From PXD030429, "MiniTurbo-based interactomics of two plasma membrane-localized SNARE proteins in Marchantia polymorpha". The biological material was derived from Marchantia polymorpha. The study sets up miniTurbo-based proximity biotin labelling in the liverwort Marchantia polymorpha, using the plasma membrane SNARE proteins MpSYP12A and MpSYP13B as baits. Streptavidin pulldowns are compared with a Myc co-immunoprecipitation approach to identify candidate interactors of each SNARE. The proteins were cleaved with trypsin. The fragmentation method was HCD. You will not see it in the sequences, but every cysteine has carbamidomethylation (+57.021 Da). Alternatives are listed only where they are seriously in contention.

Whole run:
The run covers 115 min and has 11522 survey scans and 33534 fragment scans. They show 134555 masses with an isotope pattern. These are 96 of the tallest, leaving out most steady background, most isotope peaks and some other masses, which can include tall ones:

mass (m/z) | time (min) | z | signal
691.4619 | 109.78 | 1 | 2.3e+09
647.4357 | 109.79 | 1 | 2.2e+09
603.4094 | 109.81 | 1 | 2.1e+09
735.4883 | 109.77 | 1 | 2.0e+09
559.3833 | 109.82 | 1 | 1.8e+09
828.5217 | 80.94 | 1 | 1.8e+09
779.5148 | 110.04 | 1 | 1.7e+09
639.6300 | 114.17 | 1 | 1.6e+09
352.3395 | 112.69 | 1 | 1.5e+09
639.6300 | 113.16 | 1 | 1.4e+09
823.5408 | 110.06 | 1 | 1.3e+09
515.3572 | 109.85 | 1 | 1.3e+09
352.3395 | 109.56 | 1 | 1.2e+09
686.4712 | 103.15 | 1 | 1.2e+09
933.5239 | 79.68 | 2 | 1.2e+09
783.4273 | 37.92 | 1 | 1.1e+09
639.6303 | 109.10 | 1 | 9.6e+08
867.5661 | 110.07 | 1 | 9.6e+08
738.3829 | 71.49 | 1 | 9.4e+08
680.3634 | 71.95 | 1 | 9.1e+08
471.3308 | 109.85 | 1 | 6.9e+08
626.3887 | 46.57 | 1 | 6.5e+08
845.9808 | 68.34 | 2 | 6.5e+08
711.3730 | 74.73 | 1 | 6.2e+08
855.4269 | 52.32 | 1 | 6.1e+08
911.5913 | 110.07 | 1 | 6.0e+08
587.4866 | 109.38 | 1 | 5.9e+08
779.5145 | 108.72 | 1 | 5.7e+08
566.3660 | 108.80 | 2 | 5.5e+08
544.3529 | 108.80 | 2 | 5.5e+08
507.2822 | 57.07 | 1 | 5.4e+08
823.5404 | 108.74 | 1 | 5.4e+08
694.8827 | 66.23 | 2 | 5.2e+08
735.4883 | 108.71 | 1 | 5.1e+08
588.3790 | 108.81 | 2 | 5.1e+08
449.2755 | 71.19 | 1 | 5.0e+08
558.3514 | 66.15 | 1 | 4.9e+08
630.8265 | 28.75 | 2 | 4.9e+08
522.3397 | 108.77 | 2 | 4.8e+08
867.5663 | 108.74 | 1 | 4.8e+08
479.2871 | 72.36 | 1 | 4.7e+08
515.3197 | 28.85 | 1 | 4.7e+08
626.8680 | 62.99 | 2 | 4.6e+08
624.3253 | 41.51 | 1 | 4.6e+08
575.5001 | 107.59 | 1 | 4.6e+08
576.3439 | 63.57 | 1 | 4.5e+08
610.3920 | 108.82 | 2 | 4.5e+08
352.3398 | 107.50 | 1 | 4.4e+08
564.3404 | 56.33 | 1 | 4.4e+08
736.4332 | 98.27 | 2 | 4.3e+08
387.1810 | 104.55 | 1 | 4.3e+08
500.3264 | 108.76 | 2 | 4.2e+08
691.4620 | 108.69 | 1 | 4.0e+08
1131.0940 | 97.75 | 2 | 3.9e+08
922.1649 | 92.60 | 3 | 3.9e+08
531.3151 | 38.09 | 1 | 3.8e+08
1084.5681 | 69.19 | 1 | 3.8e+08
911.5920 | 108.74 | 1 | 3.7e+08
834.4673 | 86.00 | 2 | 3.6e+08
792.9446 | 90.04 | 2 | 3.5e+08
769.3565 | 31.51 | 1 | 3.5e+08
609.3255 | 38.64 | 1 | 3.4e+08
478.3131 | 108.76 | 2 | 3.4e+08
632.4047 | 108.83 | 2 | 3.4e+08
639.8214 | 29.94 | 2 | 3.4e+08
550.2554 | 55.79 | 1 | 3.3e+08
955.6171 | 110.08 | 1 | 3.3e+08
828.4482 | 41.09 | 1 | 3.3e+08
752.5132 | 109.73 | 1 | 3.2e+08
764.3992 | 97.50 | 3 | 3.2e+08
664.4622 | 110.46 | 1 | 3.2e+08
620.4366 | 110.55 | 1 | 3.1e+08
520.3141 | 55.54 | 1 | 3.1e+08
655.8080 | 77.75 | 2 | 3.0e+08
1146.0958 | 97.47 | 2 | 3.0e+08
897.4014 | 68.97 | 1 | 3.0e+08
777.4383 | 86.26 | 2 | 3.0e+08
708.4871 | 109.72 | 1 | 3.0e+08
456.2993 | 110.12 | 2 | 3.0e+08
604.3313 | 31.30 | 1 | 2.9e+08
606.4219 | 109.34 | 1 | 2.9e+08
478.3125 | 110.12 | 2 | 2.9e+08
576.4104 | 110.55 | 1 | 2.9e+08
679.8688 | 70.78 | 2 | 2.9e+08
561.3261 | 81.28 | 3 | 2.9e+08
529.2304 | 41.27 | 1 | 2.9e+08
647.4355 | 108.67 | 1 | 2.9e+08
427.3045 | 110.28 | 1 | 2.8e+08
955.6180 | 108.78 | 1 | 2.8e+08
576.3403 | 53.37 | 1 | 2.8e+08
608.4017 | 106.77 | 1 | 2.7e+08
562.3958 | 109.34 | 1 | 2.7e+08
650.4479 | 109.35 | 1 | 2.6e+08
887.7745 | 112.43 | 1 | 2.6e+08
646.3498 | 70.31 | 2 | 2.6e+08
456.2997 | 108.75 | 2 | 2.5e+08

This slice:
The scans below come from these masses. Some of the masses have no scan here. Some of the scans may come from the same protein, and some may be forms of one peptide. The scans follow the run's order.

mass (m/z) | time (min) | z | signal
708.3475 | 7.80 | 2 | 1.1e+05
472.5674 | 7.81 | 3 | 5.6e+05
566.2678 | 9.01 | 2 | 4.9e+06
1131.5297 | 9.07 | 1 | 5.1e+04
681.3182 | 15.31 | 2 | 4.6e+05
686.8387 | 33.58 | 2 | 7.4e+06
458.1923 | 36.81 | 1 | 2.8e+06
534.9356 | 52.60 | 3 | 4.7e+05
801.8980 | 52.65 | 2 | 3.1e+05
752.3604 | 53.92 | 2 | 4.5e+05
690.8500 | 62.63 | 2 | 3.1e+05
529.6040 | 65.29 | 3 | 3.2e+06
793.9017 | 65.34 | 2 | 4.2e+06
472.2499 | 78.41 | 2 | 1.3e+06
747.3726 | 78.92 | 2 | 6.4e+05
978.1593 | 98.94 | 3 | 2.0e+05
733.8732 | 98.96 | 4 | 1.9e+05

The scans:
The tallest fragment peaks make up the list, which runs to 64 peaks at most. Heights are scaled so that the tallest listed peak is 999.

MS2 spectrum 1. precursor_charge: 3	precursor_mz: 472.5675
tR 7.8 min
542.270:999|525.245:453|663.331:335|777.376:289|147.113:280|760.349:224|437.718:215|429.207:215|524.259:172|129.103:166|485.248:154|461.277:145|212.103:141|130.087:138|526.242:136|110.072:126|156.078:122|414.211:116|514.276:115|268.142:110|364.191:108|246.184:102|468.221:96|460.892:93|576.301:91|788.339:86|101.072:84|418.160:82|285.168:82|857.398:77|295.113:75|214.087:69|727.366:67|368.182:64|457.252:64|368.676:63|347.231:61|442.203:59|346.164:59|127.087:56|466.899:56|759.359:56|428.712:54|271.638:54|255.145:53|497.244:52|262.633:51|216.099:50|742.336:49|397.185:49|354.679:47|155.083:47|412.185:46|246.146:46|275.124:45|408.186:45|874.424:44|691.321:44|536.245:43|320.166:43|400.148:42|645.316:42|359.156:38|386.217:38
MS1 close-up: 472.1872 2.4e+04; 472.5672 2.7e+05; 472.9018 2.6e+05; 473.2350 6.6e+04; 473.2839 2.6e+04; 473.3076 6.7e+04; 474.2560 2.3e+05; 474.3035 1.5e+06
Putative peptide: QREAGPNSDNTVK
Confidence in the match: 99%
Alternatives: nothing close
Protein: SH3 domain-containing protein (Mp_7g18190, A0AAF6C106)
Peak labels: 101.072 -> a1, 127.087 -> GP-CO internal, 129.103 -> y1-H2O, 130.087 -> y1-NH3, 147.113 -> y1, 155.083 -> GP internal, 212.103 -> PN internal, 216.099 -> NT internal, 246.184 -> y2, 262.633 -> b5-H2O(2+), 268.142 -> b2-NH3, 271.638 -> b5(2+), 285.168 -> b2, 320.166 -> b6(2+), 347.231 -> y3, 368.182 -> b7-H2O(2+), 368.676 -> b7-NH3(2+), 386.217 -> a3, 397.185 -> b3-NH3, 412.185 -> b8-NH3(2+), 414.211 -> b3, 418.160 -> SDNT internal, 428.712 -> y8-H2O(2+), 429.207 -> y8-NH3(2+), 437.718 -> y8(2+), 457.252 -> a4, 461.277 -> y4, 468.221 -> b4-NH3, 485.248 -> b4, 514.276 -> a5, 524.259 -> b5-H2O, 525.245 -> b5-NH3, 542.270 -> b5, 576.301 -> y5, 645.316 -> y6-H2O, 663.331 -> y6, 759.359 -> y7-H2O, 760.349 -> y7-NH3, 777.376 -> y7, 857.398 -> y8-NH3, 874.424 -> y8

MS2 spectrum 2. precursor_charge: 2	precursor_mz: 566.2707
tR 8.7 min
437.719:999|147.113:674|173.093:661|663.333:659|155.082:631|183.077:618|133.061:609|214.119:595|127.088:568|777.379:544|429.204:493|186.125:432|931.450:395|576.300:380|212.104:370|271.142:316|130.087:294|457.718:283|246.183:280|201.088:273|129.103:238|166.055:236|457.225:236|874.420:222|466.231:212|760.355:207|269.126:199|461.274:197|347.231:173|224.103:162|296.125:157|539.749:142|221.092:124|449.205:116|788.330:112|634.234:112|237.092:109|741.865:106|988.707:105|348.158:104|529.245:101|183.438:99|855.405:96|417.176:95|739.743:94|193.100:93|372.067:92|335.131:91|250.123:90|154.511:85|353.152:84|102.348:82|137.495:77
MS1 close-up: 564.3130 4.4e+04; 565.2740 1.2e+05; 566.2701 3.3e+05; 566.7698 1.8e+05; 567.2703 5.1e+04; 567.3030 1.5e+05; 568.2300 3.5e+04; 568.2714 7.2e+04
Compared with scan 1, the neutral mass is about 284.15 Da lighter. Shared peaks include that scan's y2, y3, y4, y5, y6, y7, y8 and y8(2+). Moved by the same mass: that scan's b4 to 201.088 (b2 here).
Putative peptide: EAGPNSDNTVK
Confidence in the match: 99%
Alternatives: nothing close
Protein: SH3 domain-containing protein (Mp_7g18190, A0AAF6C106)
Peak labels: 127.088 -> GP-CO internal, 129.103 -> y1-H2O, 130.087 -> y1-NH3, 147.113 -> y1, 155.082 -> GP internal, 173.093 -> a2, 183.077 -> b2-H2O, 201.088 -> b2, 212.104 -> PN internal, 246.183 -> y2, 269.126 -> GPN internal, 347.231 -> y3, 429.204 -> y8-NH3(2+), 437.719 -> y8(2+), 457.225 -> y9-H2O(2+), 457.718 -> y9-NH3(2+), 461.274 -> y4, 466.231 -> y9(2+), 576.300 -> y5, 663.333 -> y6, 760.355 -> y7-NH3, 777.379 -> y7, 874.420 -> y8, 931.450 -> y9

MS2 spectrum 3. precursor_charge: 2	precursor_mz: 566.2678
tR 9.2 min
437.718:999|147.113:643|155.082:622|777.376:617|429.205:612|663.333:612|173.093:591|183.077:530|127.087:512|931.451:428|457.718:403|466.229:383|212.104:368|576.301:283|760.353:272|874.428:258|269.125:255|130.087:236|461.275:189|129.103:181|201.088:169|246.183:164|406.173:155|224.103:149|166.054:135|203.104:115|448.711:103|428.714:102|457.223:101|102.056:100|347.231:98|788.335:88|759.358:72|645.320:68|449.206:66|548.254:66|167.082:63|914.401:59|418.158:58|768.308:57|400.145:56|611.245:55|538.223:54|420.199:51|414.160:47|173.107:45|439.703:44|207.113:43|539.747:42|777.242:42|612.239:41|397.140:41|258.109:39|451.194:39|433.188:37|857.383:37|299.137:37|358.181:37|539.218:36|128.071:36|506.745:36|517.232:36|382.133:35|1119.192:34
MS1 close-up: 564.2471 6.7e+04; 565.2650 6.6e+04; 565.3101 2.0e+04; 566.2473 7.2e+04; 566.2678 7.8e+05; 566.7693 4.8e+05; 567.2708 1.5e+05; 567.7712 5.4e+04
The same precursor as scan 2. Recurring here: that scan's y4, y5, y6, y7, y8, y8(2+), y9 and y9(2+).
Putative peptide: EAGPNSDNTVK
Confidence in the match: 99%
Alternatives: nothing close
Protein: SH3 domain-containing protein (Mp_7g18190, A0AAF6C106)
Peak labels: 102.056 -> a1, 127.087 -> GP-CO internal, 129.103 -> y1-H2O, 130.087 -> y1-NH3, 147.113 -> y1, 155.082 -> GP internal, 173.093 -> a2, 183.077 -> b2-H2O, 201.088 -> b2, 212.104 -> PN internal, 246.183 -> y2, 258.109 -> b3, 269.125 -> GPN internal, 299.137 -> PNS internal, 347.231 -> y3, 414.160 -> PNSD internal, 418.158 -> SDNT internal, 428.714 -> y8-H2O(2+), 429.205 -> y8-NH3(2+), 437.718 -> y8(2+), 451.194 -> b5-H2O, 457.223 -> y9-H2O(2+), 457.718 -> y9-NH3(2+), 461.275 -> y4, 466.229 -> y9(2+), 538.223 -> b6-H2O, 576.301 -> y5, 645.320 -> y6-H2O, 663.333 -> y6, 759.358 -> y7-H2O, 760.353 -> y7-NH3, 777.376 -> y7, 874.428 -> y8, 931.451 -> y9

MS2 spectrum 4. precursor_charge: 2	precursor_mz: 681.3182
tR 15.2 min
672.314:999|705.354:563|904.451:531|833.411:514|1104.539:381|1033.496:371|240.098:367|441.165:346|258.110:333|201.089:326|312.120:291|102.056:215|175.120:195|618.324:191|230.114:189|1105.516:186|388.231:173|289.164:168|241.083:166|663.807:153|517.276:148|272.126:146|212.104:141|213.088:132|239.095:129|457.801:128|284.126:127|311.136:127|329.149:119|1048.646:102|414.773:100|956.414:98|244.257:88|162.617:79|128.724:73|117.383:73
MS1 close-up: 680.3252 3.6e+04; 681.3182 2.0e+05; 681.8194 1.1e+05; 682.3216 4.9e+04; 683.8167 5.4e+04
Putative peptide: QEAEAQSTEVNR
Confidence in the match: 99%
Alternatives: nothing close
Protein: SH3 domain-containing protein (Mp_7g18190, A0AAF6C106)
Peak labels: 102.056 -> immonium E, 175.120 -> y1, 201.089 -> EA internal, 230.114 -> a2, 240.098 -> b2-H2O, 241.083 -> b2-NH3, 258.110 -> b2, 272.126 -> AEA internal, 289.164 -> y2, 311.136 -> b3-H2O, 312.120 -> b3-NH3, 329.149 -> b3, 388.231 -> y3, 441.165 -> b4-NH3, 517.276 -> y4, 618.324 -> y5, 672.314 -> parent-H2O(2+), 705.354 -> y6, 833.411 -> y7, 904.451 -> y8, 956.414 -> b9-H2O, 1033.496 -> y9, 1104.539 -> y10

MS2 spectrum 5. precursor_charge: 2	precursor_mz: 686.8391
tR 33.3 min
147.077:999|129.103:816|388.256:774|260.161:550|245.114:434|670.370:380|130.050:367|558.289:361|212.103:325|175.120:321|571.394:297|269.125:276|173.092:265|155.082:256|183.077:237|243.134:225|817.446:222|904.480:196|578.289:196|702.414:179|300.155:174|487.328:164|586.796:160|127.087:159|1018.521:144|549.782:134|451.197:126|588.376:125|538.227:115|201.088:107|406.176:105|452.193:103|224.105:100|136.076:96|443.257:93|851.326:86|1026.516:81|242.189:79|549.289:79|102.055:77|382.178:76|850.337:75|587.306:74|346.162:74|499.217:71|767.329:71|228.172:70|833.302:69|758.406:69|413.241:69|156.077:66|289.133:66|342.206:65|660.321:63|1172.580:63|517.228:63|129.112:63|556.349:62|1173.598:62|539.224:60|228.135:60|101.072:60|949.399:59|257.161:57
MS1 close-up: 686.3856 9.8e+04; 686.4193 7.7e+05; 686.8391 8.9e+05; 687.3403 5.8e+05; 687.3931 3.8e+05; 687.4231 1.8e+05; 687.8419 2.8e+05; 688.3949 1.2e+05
Compared with scan 2, the neutral mass is about 241.14 Da heavier. Shared peaks include that scan's b2. Moved by the same mass: scan 2's y1 to 388.256 (y3 here), y2 to 487.328 (y4 here), y3 to 588.376 (y5 here), y4 to 702.414 (y6 here), y5 to 817.446 (y7 here).
Putative peptide: EAGPNSDNTVKLQ
Confidence in the match: 99%
Alternatives: nothing close
Protein: SH3 domain-containing protein (Mp_7g18190, A0AAF6C106)
Peak labels: 101.072 -> immonium Q, 102.055 -> a1, 127.087 -> GP-CO internal, 130.050 -> y1-NH3, 147.077 -> y1, 155.082 -> GP internal, 173.092 -> a2, 183.077 -> b2-H2O, 201.088 -> b2, 212.103 -> PN internal, 228.172 -> VK internal, 242.189 -> KL internal, 243.134 -> y2-NH3, 260.161 -> y2, 269.125 -> GPN internal, 388.256 -> y3, 451.197 -> b5-H2O, 487.328 -> y4, 538.227 -> b6-H2O, 549.289 -> y10-H2O(2+), 549.782 -> y10-NH3(2+), 558.289 -> y10(2+), 578.289 -> y11-NH3(2+), 586.796 -> y11(2+), 588.376 -> y5, 702.414 -> y6, 817.446 -> y7, 904.480 -> y8, 1018.521 -> y9, 1172.580 -> y11

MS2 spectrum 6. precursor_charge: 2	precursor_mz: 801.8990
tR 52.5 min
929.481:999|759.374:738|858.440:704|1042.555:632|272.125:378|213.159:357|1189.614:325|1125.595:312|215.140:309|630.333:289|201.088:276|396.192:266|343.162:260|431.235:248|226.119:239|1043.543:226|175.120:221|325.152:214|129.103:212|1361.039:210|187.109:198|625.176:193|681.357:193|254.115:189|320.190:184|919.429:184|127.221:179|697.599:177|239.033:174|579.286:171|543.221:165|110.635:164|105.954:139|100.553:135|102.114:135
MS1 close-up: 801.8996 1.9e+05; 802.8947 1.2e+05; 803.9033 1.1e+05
Putative peptide: EAAAAM(ox)LAVEAQQQR
Confidence in the match: 99%
Alternatives: nothing close
Protein: SH3 domain-containing protein (Mp_7g18190, A0AAF6C106)
Peak labels: 175.120 -> y1, 201.088 -> b2, 254.115 -> b3-H2O, 272.125 -> b3, 325.152 -> b4-H2O, 343.162 -> b4, 396.192 -> b5-H2O, 431.235 -> y3, 543.221 -> b6-H2O, 630.333 -> y5, 681.357 -> b8-CH4SO, 759.374 -> y6, 858.440 -> y7, 929.481 -> y8, 1042.555 -> y9, 1125.595 -> y10-CH4SO, 1189.614 -> y10

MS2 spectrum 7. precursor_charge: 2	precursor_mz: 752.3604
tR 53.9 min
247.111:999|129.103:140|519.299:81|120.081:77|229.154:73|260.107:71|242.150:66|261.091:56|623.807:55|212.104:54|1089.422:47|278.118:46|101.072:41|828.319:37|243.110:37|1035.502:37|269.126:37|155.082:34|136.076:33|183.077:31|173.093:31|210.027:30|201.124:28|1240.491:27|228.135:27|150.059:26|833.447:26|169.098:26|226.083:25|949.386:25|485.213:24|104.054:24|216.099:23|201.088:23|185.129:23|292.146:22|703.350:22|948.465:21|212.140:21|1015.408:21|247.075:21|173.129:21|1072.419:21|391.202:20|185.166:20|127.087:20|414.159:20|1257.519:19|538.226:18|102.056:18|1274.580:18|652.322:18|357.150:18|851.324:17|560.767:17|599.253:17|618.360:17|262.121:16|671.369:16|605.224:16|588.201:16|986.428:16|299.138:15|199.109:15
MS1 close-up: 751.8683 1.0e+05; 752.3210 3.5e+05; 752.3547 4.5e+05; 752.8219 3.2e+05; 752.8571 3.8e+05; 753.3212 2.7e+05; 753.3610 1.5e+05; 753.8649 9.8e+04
Against scan 5, the neutral mass is about 131.04 Da heavier. Recurring here: that scan's b2. Moved by the same mass: scan 5's y1 to 278.118 (y2 here), y2 to 391.202 (y3 here), y3 to 519.299 (y4 here), y4 to 618.360 (y5 here), y6 to 833.447 (y7 here).
Putative peptide: EAGPNSDNTVKLQM
Confidence in the match: 99%
Alternatives: nothing close
Protein: SH3 domain-containing protein (Mp_7g18190, A0AAF6C106)
Peak labels: 101.072 -> immonium Q, 102.056 -> a1, 104.054 -> immonium M, 150.059 -> y1, 173.093 -> a2, 183.077 -> b2-H2O, 201.088 -> b2, 260.107 -> y2-H2O, 261.091 -> y2-NH3, 278.118 -> y2, 391.202 -> y3, 519.299 -> y4, 538.226 -> b6-H2O, 618.360 -> y5, 623.807 -> y11(2+), 652.322 -> y12(2+), 833.447 -> y7, 948.465 -> y8, 1035.502 -> y9

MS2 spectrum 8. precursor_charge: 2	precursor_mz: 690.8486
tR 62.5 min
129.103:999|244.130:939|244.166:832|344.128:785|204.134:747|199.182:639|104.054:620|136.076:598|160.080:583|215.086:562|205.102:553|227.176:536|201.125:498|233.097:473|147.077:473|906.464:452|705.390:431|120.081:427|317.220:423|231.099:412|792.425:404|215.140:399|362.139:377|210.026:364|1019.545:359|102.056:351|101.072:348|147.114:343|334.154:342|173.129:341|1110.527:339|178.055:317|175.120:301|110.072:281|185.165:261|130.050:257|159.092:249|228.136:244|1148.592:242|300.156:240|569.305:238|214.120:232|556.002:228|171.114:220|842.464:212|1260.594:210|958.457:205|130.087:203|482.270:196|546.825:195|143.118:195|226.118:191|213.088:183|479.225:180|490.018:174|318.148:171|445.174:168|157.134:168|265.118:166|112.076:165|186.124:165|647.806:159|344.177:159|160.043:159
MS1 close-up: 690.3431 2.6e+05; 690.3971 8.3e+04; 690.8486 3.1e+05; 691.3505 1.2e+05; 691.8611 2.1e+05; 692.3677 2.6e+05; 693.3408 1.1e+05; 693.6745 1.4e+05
Putative peptide: MTELNSAM(ox)AVLGK
Confidence in the match: 99%
Alternatives: nothing close
Protein: SH3 domain-containing protein (Mp_7g18190, A0AAF6C106)
Peak labels: 102.056 -> immonium E, 104.054 -> immonium M, 129.103 -> y1-H2O, 130.087 -> y1-NH3, 147.114 -> y1, 186.124 -> y2-H2O, 204.134 -> y2, 205.102 -> a2, 215.086 -> b2-H2O, 233.097 -> b2, 317.220 -> y3, 318.148 -> M(ox)AV internal, 344.128 -> b3-H2O, 362.139 -> b3, 705.390 -> y7, 792.425 -> y8, 906.464 -> y9, 1019.545 -> y10, 1148.592 -> y11

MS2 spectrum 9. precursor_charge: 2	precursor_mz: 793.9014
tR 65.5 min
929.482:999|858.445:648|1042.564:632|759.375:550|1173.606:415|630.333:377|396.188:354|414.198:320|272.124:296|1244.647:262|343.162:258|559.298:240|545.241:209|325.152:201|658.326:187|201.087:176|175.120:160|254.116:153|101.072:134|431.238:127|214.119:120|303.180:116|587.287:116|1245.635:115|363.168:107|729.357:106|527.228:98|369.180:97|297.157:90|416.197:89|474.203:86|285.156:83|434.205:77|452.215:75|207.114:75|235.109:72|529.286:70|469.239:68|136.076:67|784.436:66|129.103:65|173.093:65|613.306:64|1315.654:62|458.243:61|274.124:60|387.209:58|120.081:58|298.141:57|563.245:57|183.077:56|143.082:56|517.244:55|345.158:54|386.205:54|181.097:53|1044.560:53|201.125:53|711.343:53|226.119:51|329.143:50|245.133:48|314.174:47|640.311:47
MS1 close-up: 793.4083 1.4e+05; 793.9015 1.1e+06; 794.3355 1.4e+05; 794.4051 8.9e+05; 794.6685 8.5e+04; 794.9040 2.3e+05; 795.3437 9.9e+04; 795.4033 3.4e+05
Against scan 6, this peptide measures about 16.00 Da lighter. Shared peaks include that scan's b4, y1, y3, y5, y6, y7, y8 and y9. Moved by the same mass: scan 6's y10 to 1173.606.
Putative peptide: EAAAAMLAVEAQQQR
Confidence in the match: 99%
Alternatives: nothing close
Protein: SH3 domain-containing protein (Mp_7g18190, A0AAF6C106)
Peak labels: 101.072 -> immonium Q, 143.082 -> AA internal, 173.093 -> a2, 175.120 -> y1, 183.077 -> b2-H2O, 201.087 -> b2, 214.119 -> AAA internal, 245.133 -> ML internal, 254.116 -> b3-H2O, 272.124 -> b3, 274.124 -> AAM internal, 285.156 -> AAAA internal, 303.180 -> y2, 325.152 -> b4-H2O, 343.162 -> b4, 345.158 -> AAAM internal, 386.205 -> a5, 387.209 -> AAML internal, 396.188 -> b5-H2O, 414.198 -> b5, 431.238 -> y3, 517.244 -> a6, 527.228 -> b6-H2O, 545.241 -> b6, 559.298 -> y4, 613.306 -> y5-NH3, 630.333 -> y5, 640.311 -> b7-H2O, 658.326 -> b7, 711.343 -> b8-H2O, 729.357 -> b8, 759.375 -> y6, 858.445 -> y7, 929.482 -> y8, 1042.564 -> y9, 1173.606 -> y10, 1244.647 -> y11

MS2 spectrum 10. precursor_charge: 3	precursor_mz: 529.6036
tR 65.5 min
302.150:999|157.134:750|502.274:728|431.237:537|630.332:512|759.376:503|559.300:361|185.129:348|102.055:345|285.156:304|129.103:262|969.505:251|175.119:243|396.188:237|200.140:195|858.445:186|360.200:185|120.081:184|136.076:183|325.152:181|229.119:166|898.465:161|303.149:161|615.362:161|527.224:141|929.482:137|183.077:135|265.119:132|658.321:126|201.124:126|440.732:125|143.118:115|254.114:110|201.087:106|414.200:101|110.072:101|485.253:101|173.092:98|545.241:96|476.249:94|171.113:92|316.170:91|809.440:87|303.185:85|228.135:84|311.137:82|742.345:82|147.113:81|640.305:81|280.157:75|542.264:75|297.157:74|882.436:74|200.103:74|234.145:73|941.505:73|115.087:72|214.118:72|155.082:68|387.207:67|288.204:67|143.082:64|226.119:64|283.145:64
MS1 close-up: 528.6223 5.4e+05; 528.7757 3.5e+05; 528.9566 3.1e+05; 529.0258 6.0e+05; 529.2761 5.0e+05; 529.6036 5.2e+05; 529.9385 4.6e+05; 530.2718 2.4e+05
Same neutral mass as scan 9, at another charge and at about the same time. Shared peaks include that scan's b7, y1, y3, y4, y5, y6, y7 and y8.
Putative peptide: EAAAAMLAVEAQQQR
Confidence in the match: 99%
Alternatives: nothing close
Protein: SH3 domain-containing protein (Mp_7g18190, A0AAF6C106)
Peak labels: 102.055 -> a1, 173.092 -> a2, 175.119 -> y1, 183.077 -> b2-H2O, 201.087 -> b2, 214.118 -> AAA internal, 254.114 -> b3-H2O, 285.156 -> AAAA internal, 316.170 -> AML internal, 325.152 -> b4-H2O, 387.207 -> AAML internal, 396.188 -> b5-H2O, 414.200 -> b5, 431.237 -> y3, 527.224 -> b6-H2O, 542.264 -> y4-NH3, 545.241 -> b6, 559.300 -> y4, 630.332 -> y5, 658.321 -> b7, 742.345 -> y6-NH3, 759.376 -> y6, 858.445 -> y7, 929.482 -> y8
Probably co-isolated: QLRLEEEAIAAANR, charge 3, m/z 528.62; its peaks: 360.200 -> y3, 502.274 -> y5, 615.362 -> y6, 898.465 -> b7, 969.505 -> b8

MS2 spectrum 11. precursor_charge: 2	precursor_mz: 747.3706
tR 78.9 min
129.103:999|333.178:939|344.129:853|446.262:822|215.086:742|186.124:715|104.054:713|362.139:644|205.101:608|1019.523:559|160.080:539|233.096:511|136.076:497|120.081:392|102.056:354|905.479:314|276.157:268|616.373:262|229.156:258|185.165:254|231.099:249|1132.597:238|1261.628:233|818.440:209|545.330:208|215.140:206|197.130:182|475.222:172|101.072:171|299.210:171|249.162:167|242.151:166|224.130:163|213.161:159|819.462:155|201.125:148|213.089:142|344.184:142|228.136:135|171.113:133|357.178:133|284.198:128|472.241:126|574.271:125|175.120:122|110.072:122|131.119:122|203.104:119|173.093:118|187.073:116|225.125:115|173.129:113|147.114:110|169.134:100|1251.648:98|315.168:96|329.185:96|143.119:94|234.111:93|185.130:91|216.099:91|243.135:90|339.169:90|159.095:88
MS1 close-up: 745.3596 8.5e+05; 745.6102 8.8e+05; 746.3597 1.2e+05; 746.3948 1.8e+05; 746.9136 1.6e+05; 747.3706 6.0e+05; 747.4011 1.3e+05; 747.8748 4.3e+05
Against scan 8, the neutral mass is about 113.04 Da heavier. The peaks in common include scan 8's b2 and b3. Moved by the same mass: scan 8's y7 to 818.440 (y8 here), y8 to 905.479 (y9 here), y9 to 1019.523 (y10 here), y10 to 1132.597 (y11 here).
Putative peptide: MTELNSAMAVLGKE
Confidence in the match: 99%
Alternatives: nothing close
Protein: SH3 domain-containing protein (Mp_7g18190, A0AAF6C106)
Peak labels: 102.056 -> immonium E, 104.054 -> immonium M, 143.119 -> AV-CO internal, 171.113 -> AV internal, 185.165 -> VL-CO internal, 186.124 -> GK internal, 203.104 -> TE-CO internal, 205.101 -> a2, 213.089 -> TE-H2O internal, 213.161 -> VL internal, 215.086 -> b2-H2O, 215.140 -> EL-CO internal, 225.125 -> EL-H2O internal, 228.136 -> LN internal, 231.099 -> TE internal, 233.096 -> b2, 243.135 -> EL internal, 276.157 -> y2, 284.198 -> AVL internal, 299.210 -> LGK internal, 315.168 -> y3-H2O, 333.178 -> y3, 339.169 -> ELN-H2O internal, 344.129 -> b3-H2O, 344.184 -> TEL internal, 357.178 -> ELN internal, 362.139 -> b3, 446.262 -> y4, 475.222 -> b4, 545.330 -> y5, 616.373 -> y6, 818.440 -> y8, 905.479 -> y9, 1019.523 -> y10, 1132.597 -> y11

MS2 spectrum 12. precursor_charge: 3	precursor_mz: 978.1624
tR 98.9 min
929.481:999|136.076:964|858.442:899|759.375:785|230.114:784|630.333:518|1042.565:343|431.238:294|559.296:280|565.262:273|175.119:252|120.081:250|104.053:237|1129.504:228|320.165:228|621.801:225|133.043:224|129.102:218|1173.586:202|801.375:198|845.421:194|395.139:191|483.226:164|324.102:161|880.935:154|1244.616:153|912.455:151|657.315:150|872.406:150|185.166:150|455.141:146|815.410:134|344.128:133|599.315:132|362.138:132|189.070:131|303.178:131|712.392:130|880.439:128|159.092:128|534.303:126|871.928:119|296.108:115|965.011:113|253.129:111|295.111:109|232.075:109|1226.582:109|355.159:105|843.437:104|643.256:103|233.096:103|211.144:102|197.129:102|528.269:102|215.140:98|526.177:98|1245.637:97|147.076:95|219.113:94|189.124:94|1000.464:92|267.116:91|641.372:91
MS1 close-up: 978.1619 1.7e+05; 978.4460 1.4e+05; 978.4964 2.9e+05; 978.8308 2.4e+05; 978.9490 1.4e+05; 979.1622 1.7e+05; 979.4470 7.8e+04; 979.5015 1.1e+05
Against scan 10, this peptide measures about 1345.68 Da heavier. The peaks in common include scan 10's y1, y3, y4, y5, y6, y7 and y8.
Putative peptide: MTELNSAMAVLGKEAAAAMLAVEAQQQR
Confidence in the match: 90%
Alternatives: nothing close
Protein: SH3 domain-containing protein (Mp_7g18190, A0AAF6C106)
Peak labels: 104.053 -> immonium M, 175.119 -> y1, 233.096 -> b2, 303.178 -> y2, 344.128 -> b3-H2O, 362.138 -> b3, 431.238 -> y3, 559.296 -> y4, 630.333 -> y5, 759.375 -> y6, 858.442 -> y7, 871.928 -> b18-NH3(2+), 880.439 -> b18(2+), 880.935 -> b18(2+) iso1, 912.455 -> y8-NH3, 929.481 -> y8, 1042.565 -> y9

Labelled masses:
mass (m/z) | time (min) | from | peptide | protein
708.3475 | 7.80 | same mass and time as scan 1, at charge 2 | QREAGPNSDNTVK | SH3 domain-containing protein (A0AAF6C106)
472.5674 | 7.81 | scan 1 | QREAGPNSDNTVK | SH3 domain-containing protein (A0AAF6C106)
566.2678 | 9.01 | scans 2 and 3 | EAGPNSDNTVK | SH3 domain-containing protein (A0AAF6C106)
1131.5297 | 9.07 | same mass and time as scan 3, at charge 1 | EAGPNSDNTVK | SH3 domain-containing protein (A0AAF6C106)
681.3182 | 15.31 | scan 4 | QEAEAQSTEVNR | SH3 domain-containing protein (A0AAF6C106)
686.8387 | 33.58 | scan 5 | EAGPNSDNTVKLQ | SH3 domain-containing protein (A0AAF6C106)
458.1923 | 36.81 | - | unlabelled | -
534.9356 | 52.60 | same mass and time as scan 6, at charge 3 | EAAAAM(ox)LAVEAQQQR | SH3 domain-containing protein (A0AAF6C106)
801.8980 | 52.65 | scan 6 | EAAAAM(ox)LAVEAQQQR | SH3 domain-containing protein (A0AAF6C106)
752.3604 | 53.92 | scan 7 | EAGPNSDNTVKLQM | SH3 domain-containing protein (A0AAF6C106)
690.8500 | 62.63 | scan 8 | MTELNSAM(ox)AVLGK | SH3 domain-containing protein (A0AAF6C106)
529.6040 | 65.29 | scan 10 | EAAAAMLAVEAQQQR | SH3 domain-containing protein (A0AAF6C106)
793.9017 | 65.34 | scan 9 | EAAAAMLAVEAQQQR | SH3 domain-containing protein (A0AAF6C106)
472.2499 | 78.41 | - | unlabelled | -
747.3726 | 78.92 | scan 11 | MTELNSAMAVLGKE | SH3 domain-containing protein (A0AAF6C106)
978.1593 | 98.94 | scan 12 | MTELNSAMAVLGKEAAAAMLAVEAQQQR | SH3 domain-containing protein (A0AAF6C106)
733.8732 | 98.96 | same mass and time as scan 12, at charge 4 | MTELNSAMAVLGKEAAAAMLAVEAQQQR | SH3 domain-containing protein (A0AAF6C106)

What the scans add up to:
- Scans 1, 2, 3, 4, 5, 6, 7, 8, 9, 10, 11 and 12: 9 peptides of SH3 domain-containing protein (Mp_7g18190, A0AAF6C106). These scans cover residues 161-172, 177-192 and 197-224 of its 383 residues.